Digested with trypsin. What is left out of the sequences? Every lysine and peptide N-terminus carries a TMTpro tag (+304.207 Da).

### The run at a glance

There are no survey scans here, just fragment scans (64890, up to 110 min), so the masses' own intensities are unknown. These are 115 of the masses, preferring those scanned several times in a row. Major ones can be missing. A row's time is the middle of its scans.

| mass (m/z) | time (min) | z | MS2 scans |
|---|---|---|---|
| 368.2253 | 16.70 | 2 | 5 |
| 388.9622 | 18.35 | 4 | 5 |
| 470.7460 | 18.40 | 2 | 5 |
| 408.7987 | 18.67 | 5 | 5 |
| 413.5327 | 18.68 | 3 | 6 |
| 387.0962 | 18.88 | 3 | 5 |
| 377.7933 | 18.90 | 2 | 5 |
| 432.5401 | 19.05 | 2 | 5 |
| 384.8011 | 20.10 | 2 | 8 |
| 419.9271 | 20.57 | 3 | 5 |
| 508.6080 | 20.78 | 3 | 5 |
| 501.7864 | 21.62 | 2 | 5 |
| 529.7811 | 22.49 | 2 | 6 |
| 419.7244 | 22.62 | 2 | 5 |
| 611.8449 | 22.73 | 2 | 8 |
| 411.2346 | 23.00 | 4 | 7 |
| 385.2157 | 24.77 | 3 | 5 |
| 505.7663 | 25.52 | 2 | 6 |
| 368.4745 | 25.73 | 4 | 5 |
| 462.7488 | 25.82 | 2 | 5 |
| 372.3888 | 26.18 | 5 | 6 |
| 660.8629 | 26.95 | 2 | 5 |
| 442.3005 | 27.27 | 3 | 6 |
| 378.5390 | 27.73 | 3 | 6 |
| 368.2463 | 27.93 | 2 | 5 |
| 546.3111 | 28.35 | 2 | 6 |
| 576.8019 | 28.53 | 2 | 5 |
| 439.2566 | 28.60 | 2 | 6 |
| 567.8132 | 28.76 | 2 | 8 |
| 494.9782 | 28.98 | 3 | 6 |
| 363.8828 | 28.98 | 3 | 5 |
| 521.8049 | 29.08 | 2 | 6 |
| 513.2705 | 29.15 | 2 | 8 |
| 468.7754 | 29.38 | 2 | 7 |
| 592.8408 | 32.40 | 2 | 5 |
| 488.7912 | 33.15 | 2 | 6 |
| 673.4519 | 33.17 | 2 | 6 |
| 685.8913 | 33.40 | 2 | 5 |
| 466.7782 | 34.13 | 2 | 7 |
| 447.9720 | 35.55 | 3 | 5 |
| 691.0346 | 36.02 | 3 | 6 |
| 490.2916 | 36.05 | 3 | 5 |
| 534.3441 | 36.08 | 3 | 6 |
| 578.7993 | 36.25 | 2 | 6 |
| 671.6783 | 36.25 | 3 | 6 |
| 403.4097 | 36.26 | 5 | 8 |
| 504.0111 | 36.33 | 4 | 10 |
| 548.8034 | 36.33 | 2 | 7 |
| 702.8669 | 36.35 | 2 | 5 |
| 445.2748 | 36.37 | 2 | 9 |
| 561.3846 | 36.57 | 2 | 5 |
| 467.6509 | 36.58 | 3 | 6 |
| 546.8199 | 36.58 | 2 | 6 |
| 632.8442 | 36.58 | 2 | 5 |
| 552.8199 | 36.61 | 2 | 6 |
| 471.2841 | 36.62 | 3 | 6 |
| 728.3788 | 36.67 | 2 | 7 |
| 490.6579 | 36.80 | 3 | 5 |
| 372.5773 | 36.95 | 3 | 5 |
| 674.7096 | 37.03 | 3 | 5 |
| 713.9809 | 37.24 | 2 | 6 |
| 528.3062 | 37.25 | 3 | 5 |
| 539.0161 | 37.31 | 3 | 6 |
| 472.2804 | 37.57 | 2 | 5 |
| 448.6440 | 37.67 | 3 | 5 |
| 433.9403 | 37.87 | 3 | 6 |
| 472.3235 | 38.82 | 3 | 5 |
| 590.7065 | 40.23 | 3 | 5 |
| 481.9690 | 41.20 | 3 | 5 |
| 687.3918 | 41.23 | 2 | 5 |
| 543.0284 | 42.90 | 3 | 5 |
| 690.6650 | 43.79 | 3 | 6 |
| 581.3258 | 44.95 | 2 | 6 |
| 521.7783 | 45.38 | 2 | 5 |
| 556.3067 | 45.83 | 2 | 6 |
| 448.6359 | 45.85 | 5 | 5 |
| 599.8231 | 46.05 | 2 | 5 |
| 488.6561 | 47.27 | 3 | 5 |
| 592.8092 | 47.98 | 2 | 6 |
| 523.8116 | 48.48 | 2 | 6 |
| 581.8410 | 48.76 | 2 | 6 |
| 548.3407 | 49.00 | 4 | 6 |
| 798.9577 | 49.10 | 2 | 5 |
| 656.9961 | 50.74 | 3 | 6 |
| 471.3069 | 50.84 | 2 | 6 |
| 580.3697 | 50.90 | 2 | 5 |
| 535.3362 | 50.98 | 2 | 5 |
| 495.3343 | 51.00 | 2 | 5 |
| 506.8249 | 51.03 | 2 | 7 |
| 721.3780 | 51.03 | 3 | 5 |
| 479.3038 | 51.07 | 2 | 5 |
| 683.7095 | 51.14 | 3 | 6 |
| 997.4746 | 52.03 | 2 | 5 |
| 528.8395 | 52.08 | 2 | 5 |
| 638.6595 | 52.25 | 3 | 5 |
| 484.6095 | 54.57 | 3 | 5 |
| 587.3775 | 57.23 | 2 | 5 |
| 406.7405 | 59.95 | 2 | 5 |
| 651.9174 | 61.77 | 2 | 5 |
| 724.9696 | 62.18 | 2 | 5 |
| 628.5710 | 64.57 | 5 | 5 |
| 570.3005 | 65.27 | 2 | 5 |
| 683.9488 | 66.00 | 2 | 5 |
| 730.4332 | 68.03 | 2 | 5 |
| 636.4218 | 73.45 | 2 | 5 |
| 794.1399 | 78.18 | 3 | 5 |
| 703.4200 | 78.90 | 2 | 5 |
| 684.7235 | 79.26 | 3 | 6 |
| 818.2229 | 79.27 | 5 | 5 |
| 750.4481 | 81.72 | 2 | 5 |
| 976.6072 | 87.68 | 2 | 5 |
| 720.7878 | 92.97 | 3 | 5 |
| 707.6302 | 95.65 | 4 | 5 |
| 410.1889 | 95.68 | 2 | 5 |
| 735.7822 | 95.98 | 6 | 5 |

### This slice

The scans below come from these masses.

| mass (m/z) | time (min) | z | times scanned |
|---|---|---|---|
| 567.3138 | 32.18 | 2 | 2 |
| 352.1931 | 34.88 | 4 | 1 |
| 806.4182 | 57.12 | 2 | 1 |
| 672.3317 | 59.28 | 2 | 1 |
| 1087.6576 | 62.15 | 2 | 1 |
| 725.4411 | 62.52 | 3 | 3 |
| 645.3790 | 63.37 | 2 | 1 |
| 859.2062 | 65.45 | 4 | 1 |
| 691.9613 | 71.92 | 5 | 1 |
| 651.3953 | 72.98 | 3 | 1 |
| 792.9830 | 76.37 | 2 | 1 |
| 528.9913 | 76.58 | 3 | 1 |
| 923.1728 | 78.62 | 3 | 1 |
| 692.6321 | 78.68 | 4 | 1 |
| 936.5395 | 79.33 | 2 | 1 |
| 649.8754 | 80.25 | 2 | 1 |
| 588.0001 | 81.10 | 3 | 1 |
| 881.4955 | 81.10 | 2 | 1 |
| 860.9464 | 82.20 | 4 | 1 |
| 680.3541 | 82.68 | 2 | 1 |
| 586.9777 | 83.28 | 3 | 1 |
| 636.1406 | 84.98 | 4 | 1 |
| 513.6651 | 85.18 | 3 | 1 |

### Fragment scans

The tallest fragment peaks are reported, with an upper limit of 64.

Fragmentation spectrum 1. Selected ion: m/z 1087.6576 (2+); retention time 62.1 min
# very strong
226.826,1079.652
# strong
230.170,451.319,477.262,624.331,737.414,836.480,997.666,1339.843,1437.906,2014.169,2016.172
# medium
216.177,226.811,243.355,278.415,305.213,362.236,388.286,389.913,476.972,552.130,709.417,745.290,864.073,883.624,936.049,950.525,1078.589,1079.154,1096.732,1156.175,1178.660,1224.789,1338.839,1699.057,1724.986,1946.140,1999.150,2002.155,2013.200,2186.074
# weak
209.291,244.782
Call: GDFIVNQVNKK, 0.99
Assigned peaks: 451.32 (y1) | 883.62 (y2) | 997.67 (y3) | 1096.73 (y4) | 1224.79 (y5) | 1338.84 (y6) | 1437.91 (y7) | 362.24 (b1) | 477.26 (b2) | 624.33 (b3) | 737.41 (b4) | 836.48 (b5) | 950.53 (b6) | 1078.59 (b7) | 709.42 (a4) | 1079.15 (p-17^2) | 305.21 (tag ion) | 1079.65 (p-17^2+i) | 1339.84 (y6+i)

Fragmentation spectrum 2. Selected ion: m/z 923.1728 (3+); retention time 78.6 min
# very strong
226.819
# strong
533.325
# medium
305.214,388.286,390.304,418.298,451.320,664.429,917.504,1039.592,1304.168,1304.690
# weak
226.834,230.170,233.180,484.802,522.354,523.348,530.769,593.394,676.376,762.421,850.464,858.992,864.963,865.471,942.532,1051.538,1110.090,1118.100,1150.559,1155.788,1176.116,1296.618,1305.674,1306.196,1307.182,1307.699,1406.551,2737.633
Call: IN[Deamidated]GQAFDMNKPMFAAAK, 0.98
Assigned peaks: 451.32 (y1) | 522.35 (y2) | 593.39 (y3) | 664.43 (y4) | 942.53 (y6) | 1039.59 (y7) | 858.99 (y10^2) | 1118.10 (y15^2) | 418.30 (b1) | 533.33 (b2) | 1051.54 (b7) | 1296.62 (b9) | 864.96 (b10^2) | 390.30 (a1) | 917.50 (p-17^3) | 305.21 (tag ion) | 865.47 (b10^2+i)

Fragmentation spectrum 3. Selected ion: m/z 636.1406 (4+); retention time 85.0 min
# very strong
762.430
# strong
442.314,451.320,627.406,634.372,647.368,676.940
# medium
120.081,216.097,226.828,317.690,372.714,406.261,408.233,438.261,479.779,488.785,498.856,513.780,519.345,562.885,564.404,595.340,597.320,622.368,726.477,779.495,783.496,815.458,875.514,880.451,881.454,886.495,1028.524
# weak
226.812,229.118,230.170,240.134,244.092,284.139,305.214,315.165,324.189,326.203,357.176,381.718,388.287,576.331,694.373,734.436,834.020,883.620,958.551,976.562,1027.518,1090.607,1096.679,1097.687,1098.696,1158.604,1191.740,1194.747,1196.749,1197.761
Call: TIDQITNVVEQIKK, 0.99
Assigned peaks: 451.32 (y1) | 883.62 (y2) | 442.31 (y2^2) | 498.86 (y3^2) | 562.89 (y4^2) | 627.41 (y5^2) | 676.94 (y6^2) | 726.48 (y7^2) | 783.50 (y8^2) | 834.02 (y9^2) | 406.26 (b1) | 519.35 (b2) | 634.37 (b3) | 762.43 (b4) | 875.51 (b5) | 976.56 (b6) | 1090.61 (b7) | 958.55 (b6-18) | 734.44 (a4) | 216.10 (internal TN) | 229.12 (internal ID) | 244.09 (internal DQ) | 315.17 (internal TNV) | 357.18 (internal IDQ) | 305.21 (tag ion)

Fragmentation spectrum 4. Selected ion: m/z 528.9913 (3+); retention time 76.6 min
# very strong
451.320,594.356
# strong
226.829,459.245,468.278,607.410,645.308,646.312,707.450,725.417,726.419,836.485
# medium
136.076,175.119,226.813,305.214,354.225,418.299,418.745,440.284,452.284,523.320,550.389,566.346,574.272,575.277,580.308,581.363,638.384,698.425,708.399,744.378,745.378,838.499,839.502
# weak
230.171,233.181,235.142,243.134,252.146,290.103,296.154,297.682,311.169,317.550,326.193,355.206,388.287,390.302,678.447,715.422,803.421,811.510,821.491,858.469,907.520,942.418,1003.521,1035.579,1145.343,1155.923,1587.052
Call: FAALEAAGVK, 0.99
Assigned peaks: 451.32 (y1) | 550.39 (y2) | 607.41 (y3) | 678.45 (y4) | 452.28 (b1) | 523.32 (b2) | 594.36 (b3) | 836.49 (b5) | 907.52 (b6) | 1035.58 (b8) | 305.21 (tag ion)
Probably co-isolated: YIGSLVADFHR (3+), giving 175.12 (y1) | 459.25 (y3) | 574.27 (y4) | 581.36 (b2) | 638.38 (b3) | 645.31 (y5) | 725.42 (b4) | 744.38 (y6) | 838.50 (b5)

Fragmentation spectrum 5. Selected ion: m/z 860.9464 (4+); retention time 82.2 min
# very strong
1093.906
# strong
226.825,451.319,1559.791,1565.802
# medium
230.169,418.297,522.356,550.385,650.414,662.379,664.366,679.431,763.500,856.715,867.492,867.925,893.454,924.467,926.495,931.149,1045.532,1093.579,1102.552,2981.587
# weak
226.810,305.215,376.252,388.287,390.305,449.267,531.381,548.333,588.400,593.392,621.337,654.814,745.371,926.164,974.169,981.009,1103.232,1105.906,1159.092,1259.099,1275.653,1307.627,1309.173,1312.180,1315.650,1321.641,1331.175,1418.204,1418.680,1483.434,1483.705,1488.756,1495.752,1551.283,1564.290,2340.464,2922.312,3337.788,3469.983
Call: AVIESEN[Deamidated]SAERDQLLENLQEGMEVK, 0.65; AVIESENSAERDQ[Deamidated]LLENLQEGMEVK, 0.25
The peaks do not settle the modification site.
Assigned peaks for the leading candidate: 451.32 (y1) | 550.39 (y2) | 679.43 (y3) | 867.49 (y5) | 376.25 (b1) | 588.40 (b3) | 867.93 (b13^2) | 924.47 (b14^2) | 981.01 (b15^2) | 1045.53 (b16^2) | 1102.55 (b17^2) | 1159.09 (b18^2) | 1418.68 (y22-17^2) | 305.22 (tag ion)

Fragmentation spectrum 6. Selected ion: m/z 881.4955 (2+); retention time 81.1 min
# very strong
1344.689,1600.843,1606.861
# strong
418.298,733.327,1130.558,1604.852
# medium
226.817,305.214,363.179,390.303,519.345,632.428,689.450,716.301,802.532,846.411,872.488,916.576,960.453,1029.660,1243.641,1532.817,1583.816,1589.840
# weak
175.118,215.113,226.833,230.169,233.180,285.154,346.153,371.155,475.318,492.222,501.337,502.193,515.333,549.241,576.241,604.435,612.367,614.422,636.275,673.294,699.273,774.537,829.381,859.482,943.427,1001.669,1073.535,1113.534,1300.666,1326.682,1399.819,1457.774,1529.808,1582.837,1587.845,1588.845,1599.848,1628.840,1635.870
Call: ITIGLNLPSGEMGR, 0.99
Assigned peaks: 175.12 (y1) | 363.18 (y3) | 492.22 (y4) | 549.24 (y5) | 636.28 (y6) | 733.33 (y7) | 846.41 (y8) | 960.45 (y9) | 1073.54 (y10) | 1130.56 (y11) | 1243.64 (y12) | 1344.69 (y13) | 418.30 (b1) | 519.35 (b2) | 632.43 (b3) | 689.45 (b4) | 802.53 (b5) | 916.58 (b6) | 1029.66 (b7) | 1399.82 (b11) | 215.11 (y2-17) | 346.15 (y3-17) | 716.30 (y7-17) | 829.38 (y8-17) | 943.43 (y9-17) | 1113.53 (y11-17) | 1326.68 (y13-18) | 501.34 (b2-18) | 614.42 (b3-18) | 390.30 (a1) | 604.44 (a3) | 774.54 (a5) | 1001.67 (a7) | 872.49 (p-18^2) | 285.15 (internal GLN) | 371.16 (internal PSGE) | 502.19 (internal PSGEM) | 305.21 (tag ion)

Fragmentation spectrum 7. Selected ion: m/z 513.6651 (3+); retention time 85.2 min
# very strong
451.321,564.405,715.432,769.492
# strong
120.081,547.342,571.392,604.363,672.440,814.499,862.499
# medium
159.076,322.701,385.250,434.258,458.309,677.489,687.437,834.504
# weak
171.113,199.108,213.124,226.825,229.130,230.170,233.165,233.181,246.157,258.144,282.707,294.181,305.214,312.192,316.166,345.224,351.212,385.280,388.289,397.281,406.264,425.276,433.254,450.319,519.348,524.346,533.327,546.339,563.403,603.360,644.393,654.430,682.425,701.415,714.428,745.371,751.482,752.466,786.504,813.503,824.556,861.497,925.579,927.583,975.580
Call: ELPAFIIK, 0.99
Assigned peaks: 451.32 (y1) | 564.41 (y2) | 282.71 (y2^2) | 677.49 (y3) | 824.56 (y4) | 434.26 (b1) | 547.34 (b2) | 644.39 (b3) | 715.43 (b4) | 862.50 (b5) | 975.58 (b6) | 406.26 (a1) | 519.35 (a2) | 687.44 (a4) | 834.50 (a5) | 316.17 (internal PAF) | 120.08 (F immonium) | 305.21 (tag ion)

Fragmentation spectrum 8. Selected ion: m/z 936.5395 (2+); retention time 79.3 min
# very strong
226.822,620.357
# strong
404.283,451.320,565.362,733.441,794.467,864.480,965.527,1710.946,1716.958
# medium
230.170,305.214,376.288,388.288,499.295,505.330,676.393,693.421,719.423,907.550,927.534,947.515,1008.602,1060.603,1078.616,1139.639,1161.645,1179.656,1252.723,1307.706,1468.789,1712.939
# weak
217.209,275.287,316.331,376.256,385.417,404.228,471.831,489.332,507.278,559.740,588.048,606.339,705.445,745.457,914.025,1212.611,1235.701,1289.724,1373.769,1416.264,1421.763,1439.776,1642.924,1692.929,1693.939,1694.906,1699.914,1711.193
Call: VTDLMTLTQNK, 0.99
Assigned peaks: 451.32 (y1) | 565.36 (y2) | 693.42 (y3) | 794.47 (y4) | 907.55 (y5) | 1008.60 (y6) | 1139.64 (y7) | 1252.72 (y8) | 1468.79 (y10) | 404.28 (b1) | 505.33 (b2) | 620.36 (b3) | 733.44 (b4) | 864.48 (b5) | 965.53 (b6) | 1078.62 (b7) | 1179.66 (b8) | 1421.76 (b10) | 676.39 (y3-17) | 1235.70 (y8-17) | 947.52 (b6-18) | 1060.60 (b7-18) | 1161.65 (b8-18) | 376.29 (a1) | 705.45 (a4) | 927.53 (p-18^2) | 305.21 (tag ion)

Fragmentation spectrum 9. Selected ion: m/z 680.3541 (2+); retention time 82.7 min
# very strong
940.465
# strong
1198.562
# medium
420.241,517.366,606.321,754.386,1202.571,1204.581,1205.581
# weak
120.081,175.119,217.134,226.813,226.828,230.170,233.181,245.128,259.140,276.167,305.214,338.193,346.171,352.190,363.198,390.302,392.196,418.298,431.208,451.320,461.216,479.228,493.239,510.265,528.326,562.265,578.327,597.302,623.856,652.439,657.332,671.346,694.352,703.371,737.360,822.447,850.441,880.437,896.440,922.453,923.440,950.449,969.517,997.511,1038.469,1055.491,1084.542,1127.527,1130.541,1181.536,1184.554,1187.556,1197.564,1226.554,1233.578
Call: DWPFFSTR, 0.99
Assigned peaks: 175.12 (y1) | 276.17 (y2) | 363.20 (y3) | 510.27 (y4) | 657.33 (y5) | 754.39 (y6) | 940.47 (y7) | 420.24 (b1) | 606.32 (b2) | 703.37 (b3) | 850.44 (b4) | 997.51 (b5) | 1084.54 (b6) | 259.14 (y2-17) | 346.17 (y3-17) | 493.24 (y4-17) | 737.36 (y6-17) | 922.45 (y7-18) | 923.44 (y7-17) | 578.33 (a2) | 822.45 (a4) | 969.52 (a5) | 671.35 (p-18^2) | 217.13 (internal PF-28) | 245.13 (internal PF) | 392.20 (internal PFF) | 431.21 (internal WPF) | 479.23 (internal PFFS) | 120.08 (F immonium) | 305.21 (tag ion)

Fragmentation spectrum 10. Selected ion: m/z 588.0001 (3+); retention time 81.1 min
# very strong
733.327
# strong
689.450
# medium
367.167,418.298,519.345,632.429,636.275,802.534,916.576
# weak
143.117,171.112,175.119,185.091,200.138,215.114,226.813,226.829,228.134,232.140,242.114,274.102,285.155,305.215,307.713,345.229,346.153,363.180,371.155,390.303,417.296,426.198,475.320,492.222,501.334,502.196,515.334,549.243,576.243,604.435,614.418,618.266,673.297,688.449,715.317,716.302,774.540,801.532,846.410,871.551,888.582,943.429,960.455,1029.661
Same neutral mass as scan 6, at another charge and at about the same time. The peaks in common include scan 6's y1, y3, y4, y5, y6, y7, y8 and y9.
Call: ITIGLNLPSGEMGR, 0.99
Assigned peaks: 175.12 (y1) | 232.14 (y2) | 363.18 (y3) | 492.22 (y4) | 549.24 (y5) | 636.28 (y6) | 733.33 (y7) | 367.17 (y7^2) | 846.41 (y8) | 960.46 (y9) | 418.30 (b1) | 519.35 (b2) | 632.43 (b3) | 689.45 (b4) | 802.53 (b5) | 916.58 (b6) | 1029.66 (b7) | 215.11 (y2-17) | 346.15 (y3-17) | 618.27 (y6-18) | 715.32 (y7-18) | 716.30 (y7-17) | 943.43 (y9-17) | 501.33 (b2-18) | 614.42 (b3-18) | 390.30 (a1) | 604.44 (a3) | 774.54 (a5) | 888.58 (a6) | 143.12 (internal IG-28) | 171.11 (internal IG) | 185.09 (internal PS) | 200.14 (internal LN-28) | 228.13 (internal LN) | 242.11 (internal PSG) | 274.10 (internal SGE) | 285.16 (internal GLN) | 371.16 (internal PSGE) | 502.20 (internal PSGEM) | 305.22 (tag ion)

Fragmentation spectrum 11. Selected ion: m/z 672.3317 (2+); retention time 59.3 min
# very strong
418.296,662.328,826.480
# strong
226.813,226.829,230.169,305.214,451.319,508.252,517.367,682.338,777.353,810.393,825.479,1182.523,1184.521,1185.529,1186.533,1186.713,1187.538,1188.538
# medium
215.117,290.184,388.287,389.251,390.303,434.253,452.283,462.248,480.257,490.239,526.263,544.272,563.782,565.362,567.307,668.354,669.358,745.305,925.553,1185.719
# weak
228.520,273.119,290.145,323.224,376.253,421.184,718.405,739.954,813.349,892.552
Call: FDDQIMDR, 0.99
Assigned peaks: 290.15 (y2) | 421.18 (y3) | 662.33 (y5) | 777.35 (y6) | 452.28 (b1) | 567.31 (b2) | 682.34 (b3) | 810.39 (b4) | 273.12 (y2-17) | 305.21 (tag ion)

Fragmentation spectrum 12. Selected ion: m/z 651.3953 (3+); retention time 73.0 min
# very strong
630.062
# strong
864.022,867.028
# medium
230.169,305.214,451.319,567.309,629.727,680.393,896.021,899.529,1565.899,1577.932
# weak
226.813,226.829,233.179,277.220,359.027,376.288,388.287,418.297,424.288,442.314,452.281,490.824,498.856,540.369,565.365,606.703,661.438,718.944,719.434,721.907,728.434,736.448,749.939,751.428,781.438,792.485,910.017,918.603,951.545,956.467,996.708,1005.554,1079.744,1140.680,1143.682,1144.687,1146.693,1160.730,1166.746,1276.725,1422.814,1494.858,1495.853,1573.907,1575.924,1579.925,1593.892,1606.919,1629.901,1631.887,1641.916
Call: FDLEM[Oxidation]LKK, 0.90
Assigned peaks: 451.32 (y1) | 442.31 (y2^2) | 996.71 (y3) | 498.86 (y3^2) | 452.28 (b1) | 567.31 (b2) | 680.39 (b3) | 956.47 (b5) | 751.43 (b7^2) | 1079.74 (y4-64) | 1005.55 (b6-64) | 424.29 (a1) | 630.06 (p-64^3) | 305.21 (tag ion)

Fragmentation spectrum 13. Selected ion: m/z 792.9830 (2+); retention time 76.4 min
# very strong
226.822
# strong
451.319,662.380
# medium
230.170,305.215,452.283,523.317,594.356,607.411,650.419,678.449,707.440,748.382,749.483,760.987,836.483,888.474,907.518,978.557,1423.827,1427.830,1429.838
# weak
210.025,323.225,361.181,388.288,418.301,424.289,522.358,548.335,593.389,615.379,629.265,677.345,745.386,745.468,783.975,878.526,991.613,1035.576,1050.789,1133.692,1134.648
The same neutral mass as scan 4, in a different charge state and at about the same time. Recurring here: that scan's b2, b3, b5, b6, b8, y1, y3 and y4.
Call: FAALEAAGVK, 0.99
Assigned peaks: 451.32 (y1) | 607.41 (y3) | 678.45 (y4) | 749.48 (y5) | 878.53 (y6) | 991.61 (y7) | 1133.69 (y9) | 452.28 (b1) | 523.32 (b2) | 594.36 (b3) | 707.44 (b4) | 836.48 (b5) | 907.52 (b6) | 978.56 (b7) | 1035.58 (b8) | 1134.65 (b9) | 424.29 (a1) | 783.98 (p-18^2) | 305.22 (tag ion)

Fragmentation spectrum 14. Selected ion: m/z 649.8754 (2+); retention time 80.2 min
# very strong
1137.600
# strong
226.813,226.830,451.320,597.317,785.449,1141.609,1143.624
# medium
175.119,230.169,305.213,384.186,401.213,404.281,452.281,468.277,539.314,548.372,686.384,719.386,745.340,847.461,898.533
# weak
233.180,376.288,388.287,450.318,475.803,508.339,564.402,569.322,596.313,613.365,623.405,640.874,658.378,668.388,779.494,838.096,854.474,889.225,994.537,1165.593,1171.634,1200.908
Call: FSFVIPER, 0.90; FSFVLPER, 0.05
I/L variants: identical fragment masses.
Assigned peaks for the leading candidate: 175.12 (y1) | 401.21 (y3) | 613.37 (y5) | 847.46 (y7) | 452.28 (b1) | 539.31 (b2) | 686.38 (b3) | 785.45 (b4) | 898.53 (b5) | 384.19 (y3-17) | 640.87 (p-18^2) | 305.21 (tag ion)

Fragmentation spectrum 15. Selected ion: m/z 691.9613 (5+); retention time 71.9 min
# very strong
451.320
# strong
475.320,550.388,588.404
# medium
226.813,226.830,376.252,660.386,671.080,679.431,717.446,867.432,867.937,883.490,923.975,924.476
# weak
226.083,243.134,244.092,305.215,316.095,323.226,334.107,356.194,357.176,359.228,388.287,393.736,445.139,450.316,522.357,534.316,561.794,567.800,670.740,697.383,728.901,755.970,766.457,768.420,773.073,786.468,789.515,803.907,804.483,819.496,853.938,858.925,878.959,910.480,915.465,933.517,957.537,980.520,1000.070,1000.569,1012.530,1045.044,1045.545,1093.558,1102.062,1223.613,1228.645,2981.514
Call: AVIESENSAERDQLLENLQEGM[Oxidation]EVK, 0.99
Assigned peaks: 451.32 (y1) | 550.39 (y2) | 679.43 (y3) | 883.49 (y5) | 1012.53 (y6) | 376.25 (b1) | 475.32 (b2) | 588.40 (b3) | 717.45 (b4) | 804.48 (b5) | 933.52 (b6) | 867.43 (b13^2) | 923.98 (b14^2) | 980.52 (b15^2) | 1045.04 (b16^2) | 1102.06 (b17^2) | 561.79 (y7-18^2) | 786.47 (b5-18) | 858.93 (b13-17^2) | 915.47 (b14-17^2) | 1093.56 (b17-17^2) | 226.08 (internal EN-18) | 243.13 (internal IE) | 244.09 (internal EN) | 316.10 (internal EGM[Oxidation]-18) | 334.11 (internal EGM[Oxidation]) | 356.19 (internal NLQ) | 357.18 (internal DQL) | 305.22 (tag ion) | 867.94 (b13^2+i) | 924.48 (b14^2+i) | 1045.55 (b16^2+i)

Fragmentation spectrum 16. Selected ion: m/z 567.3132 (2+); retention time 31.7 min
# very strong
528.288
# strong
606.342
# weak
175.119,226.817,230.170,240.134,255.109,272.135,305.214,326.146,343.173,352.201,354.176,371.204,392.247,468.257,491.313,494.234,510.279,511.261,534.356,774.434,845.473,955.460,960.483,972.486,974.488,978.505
Call: SVDPAANR, 0.99
Assigned peaks: 175.12 (y1) | 528.29 (y5) | 392.25 (b1) | 491.31 (b2) | 606.34 (b3) | 774.43 (b5) | 845.47 (b6) | 272.14 (y2-17) | 343.17 (y3-17) | 511.26 (y5-17) | 240.13 (internal PAA) | 354.18 (internal PAAN) | 305.21 (tag ion)

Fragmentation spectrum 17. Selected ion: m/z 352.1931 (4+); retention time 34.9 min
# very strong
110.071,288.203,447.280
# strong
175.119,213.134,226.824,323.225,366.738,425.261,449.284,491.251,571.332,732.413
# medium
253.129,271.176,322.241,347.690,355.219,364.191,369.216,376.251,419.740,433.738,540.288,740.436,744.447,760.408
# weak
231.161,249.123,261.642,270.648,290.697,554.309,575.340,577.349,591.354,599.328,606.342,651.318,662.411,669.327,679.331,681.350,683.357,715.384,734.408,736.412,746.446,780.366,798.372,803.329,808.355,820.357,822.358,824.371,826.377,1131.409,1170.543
Call: RFEEDHLR, 0.99
Assigned peaks: 175.12 (y1) | 288.20 (y2) | 425.26 (y3) | 213.13 (y3^2) | 540.29 (y4) | 270.65 (y4^2) | 669.33 (y5) | 798.37 (y6) | 231.16 (b1^2) | 369.22 (b3^2) | 433.74 (b4^2) | 491.25 (b5^2) | 271.18 (y2-17) | 261.64 (y4-18^2) | 651.32 (y5-18) | 780.37 (y6-18) | 591.35 (b2-17) | 347.69 (p-18^4) | 110.07 (H immonium)

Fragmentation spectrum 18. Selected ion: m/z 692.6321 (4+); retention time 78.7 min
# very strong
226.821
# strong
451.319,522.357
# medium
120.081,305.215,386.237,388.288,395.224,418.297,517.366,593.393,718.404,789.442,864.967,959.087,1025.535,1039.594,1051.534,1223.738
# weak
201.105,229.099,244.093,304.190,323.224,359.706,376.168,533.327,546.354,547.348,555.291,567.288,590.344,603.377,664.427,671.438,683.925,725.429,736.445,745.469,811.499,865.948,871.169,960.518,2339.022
The same neutral mass as scan 2, at another charge and at about the same time. The peaks in common include that scan's b2, b7, b10^2, y1, y2, y3, y4 and y7.
Call: IN[Deamidated]GQAFDMNKPMFAAAK, 0.99
Assigned peaks: 451.32 (y1) | 522.36 (y2) | 593.39 (y3) | 664.43 (y4) | 811.50 (y5) | 1039.59 (y7) | 736.45 (y8^2) | 418.30 (b1) | 533.33 (b2) | 590.34 (b3) | 718.40 (b4) | 789.44 (b5) | 1051.53 (b7) | 864.97 (b10^2) | 201.11 (internal PM-28) | 229.10 (internal PM) | 376.17 (internal PMF) | 547.35 (internal NK) | 120.08 (F immonium) | 305.22 (tag ion)

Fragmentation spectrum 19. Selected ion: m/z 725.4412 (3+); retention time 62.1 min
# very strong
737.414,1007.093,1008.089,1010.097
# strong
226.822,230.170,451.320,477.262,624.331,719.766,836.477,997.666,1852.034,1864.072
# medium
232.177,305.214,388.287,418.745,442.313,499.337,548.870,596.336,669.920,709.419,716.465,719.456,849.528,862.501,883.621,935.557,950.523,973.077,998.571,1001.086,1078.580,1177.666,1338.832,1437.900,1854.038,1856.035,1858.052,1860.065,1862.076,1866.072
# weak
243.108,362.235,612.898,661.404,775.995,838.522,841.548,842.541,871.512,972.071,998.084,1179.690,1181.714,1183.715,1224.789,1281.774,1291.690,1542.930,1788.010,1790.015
The same neutral mass as scan 1, at another charge and at about the same time. The peaks in common include that scan's b6, b7, y1, y2, y3, y5, y6 and y7.
Call: GDFIVNQVNKK, 0.99
Assigned peaks: 451.32 (y1) | 883.62 (y2) | 442.31 (y2^2) | 997.67 (y3) | 499.34 (y3^2) | 548.87 (y4^2) | 1224.79 (y5) | 612.90 (y5^2) | 1338.83 (y6) | 669.92 (y6^2) | 1437.90 (y7) | 719.46 (y7^2) | 776.00 (y8^2) | 849.53 (y9^2) | 362.24 (b1) | 477.26 (b2) | 624.33 (b3) | 737.41 (b4) | 836.48 (b5) | 950.52 (b6) | 1078.58 (b7) | 1291.69 (b9) | 862.50 (b10^2) | 661.40 (y6-17^2) | 596.34 (a3) | 709.42 (a4) | 719.77 (p-17^3) | 243.11 (internal NQ) | 305.21 (tag ion)

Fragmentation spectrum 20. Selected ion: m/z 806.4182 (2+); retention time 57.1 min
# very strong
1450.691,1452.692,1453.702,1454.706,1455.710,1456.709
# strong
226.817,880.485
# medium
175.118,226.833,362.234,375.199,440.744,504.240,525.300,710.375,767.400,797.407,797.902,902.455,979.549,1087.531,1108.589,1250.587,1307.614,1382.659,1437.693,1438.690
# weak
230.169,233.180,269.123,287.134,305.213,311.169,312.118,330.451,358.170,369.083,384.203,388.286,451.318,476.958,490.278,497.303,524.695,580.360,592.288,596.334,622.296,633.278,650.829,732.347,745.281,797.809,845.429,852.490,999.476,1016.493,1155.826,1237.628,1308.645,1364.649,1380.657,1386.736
Call: GYANGLVEEAER, 0.99
Assigned peaks: 175.12 (y1) | 375.20 (y3) | 504.24 (y4) | 633.28 (y5) | 732.35 (y6) | 845.43 (y7) | 902.46 (y8) | 1016.49 (y9) | 1087.53 (y10) | 1250.59 (y11) | 362.23 (b1) | 525.30 (b2) | 596.33 (b3) | 710.38 (b4) | 767.40 (b5) | 880.49 (b6) | 979.55 (b7) | 1108.59 (b8) | 1237.63 (b9) | 1437.69 (b11) | 287.13 (y2-17) | 358.17 (y3-17) | 999.48 (y9-17) | 497.30 (a2) | 852.49 (a6) | 797.41 (p-18^2) | 797.90 (p-17^2) | 305.21 (tag ion) | 1438.69 (b11+i)

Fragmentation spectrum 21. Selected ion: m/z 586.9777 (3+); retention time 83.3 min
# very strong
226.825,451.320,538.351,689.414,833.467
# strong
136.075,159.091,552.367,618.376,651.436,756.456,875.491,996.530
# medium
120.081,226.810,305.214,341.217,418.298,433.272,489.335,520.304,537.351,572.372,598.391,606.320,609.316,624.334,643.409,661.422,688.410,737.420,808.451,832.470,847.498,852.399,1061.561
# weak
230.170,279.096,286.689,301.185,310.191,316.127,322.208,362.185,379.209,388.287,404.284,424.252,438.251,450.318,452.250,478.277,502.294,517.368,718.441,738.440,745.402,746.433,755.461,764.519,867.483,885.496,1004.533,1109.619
Call: MTSLAVNEMVFGR, 0.90
Assigned peaks: 379.21 (y3) | 478.28 (y4) | 609.32 (y5) | 852.40 (y7) | 624.33 (b3) | 737.42 (b4) | 808.45 (b5) | 362.19 (y3-17) | 606.32 (b3-18) | 1004.53 (b7-17) | 120.08 (F immonium) | 305.21 (tag ion)

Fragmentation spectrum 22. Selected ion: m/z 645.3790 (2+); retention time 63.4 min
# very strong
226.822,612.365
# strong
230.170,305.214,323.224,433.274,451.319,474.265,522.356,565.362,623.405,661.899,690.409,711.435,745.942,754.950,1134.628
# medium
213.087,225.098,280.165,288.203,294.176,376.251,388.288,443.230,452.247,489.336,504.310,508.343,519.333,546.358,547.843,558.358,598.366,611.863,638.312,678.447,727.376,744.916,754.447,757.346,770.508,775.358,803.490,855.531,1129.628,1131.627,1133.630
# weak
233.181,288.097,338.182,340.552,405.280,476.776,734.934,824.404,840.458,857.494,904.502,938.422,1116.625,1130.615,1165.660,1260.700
Call: no confident match

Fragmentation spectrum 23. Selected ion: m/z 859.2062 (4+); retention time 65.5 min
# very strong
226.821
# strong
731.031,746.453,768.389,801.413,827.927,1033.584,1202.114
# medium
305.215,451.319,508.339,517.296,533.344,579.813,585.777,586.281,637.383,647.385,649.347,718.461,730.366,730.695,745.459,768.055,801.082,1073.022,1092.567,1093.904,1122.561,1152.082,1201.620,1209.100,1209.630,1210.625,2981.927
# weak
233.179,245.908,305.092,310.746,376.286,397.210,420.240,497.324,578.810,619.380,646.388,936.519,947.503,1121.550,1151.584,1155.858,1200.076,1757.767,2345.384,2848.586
Call: DRYGQMDVEENDKLVPEGIEGK, 0.90
Assigned peaks: 451.32 (y1) | 508.34 (y2) | 637.38 (y3) | 936.52 (y6) | 1033.58 (y7) | 517.30 (y7^2) | 420.24 (b1) | 585.78 (b7^2) | 730.37 (b13^3) | 1151.58 (b14^2) | 768.06 (b14^3) | 801.08 (b15^3) | 619.38 (y3-18) | 397.21 (internal PEGI) | 305.22 (tag ion) | 730.70 (b13^3+i) | 731.03 (b13^3+2i) | 801.41 (b15^3+i) | 1152.08 (b14^2+i)

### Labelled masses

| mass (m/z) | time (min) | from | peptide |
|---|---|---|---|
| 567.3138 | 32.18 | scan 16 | SVDPAANR |
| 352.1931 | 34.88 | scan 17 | RFEEDHLR |
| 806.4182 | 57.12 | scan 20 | GYANGLVEEAER |
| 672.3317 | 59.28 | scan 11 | FDDQIMDR |
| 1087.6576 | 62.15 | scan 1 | GDFIVNQVNKK |
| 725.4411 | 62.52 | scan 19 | GDFIVNQVNKK |
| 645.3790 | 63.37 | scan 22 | unlabelled |
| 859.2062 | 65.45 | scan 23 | DRYGQMDVEENDKLVPEGIEGK |
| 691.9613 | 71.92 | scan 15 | AVIESENSAERDQLLENLQEGM[Oxidation]EVK |
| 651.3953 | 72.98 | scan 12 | FDLEM[Oxidation]LKK |
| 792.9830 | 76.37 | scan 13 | FAALEAAGVK |
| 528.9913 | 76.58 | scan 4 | FAALEAAGVK |
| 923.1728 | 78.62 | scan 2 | IN[Deamidated]GQAFDMNKPMFAAAK |
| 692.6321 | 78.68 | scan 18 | IN[Deamidated]GQAFDMNKPMFAAAK |
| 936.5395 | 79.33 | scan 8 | VTDLMTLTQNK |
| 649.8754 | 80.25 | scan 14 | FSFVIPER |
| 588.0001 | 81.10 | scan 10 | ITIGLNLPSGEMGR |
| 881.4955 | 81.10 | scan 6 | ITIGLNLPSGEMGR |
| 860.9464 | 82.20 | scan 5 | AVIESEN[Deamidated]SAERDQLLENLQEGMEVK (site uncertain) |
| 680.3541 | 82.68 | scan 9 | DWPFFSTR |
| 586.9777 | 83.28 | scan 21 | MTSLAVNEMVFGR |
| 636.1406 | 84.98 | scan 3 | TIDQITNVVEQIKK |
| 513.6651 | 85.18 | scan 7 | ELPAFIIK |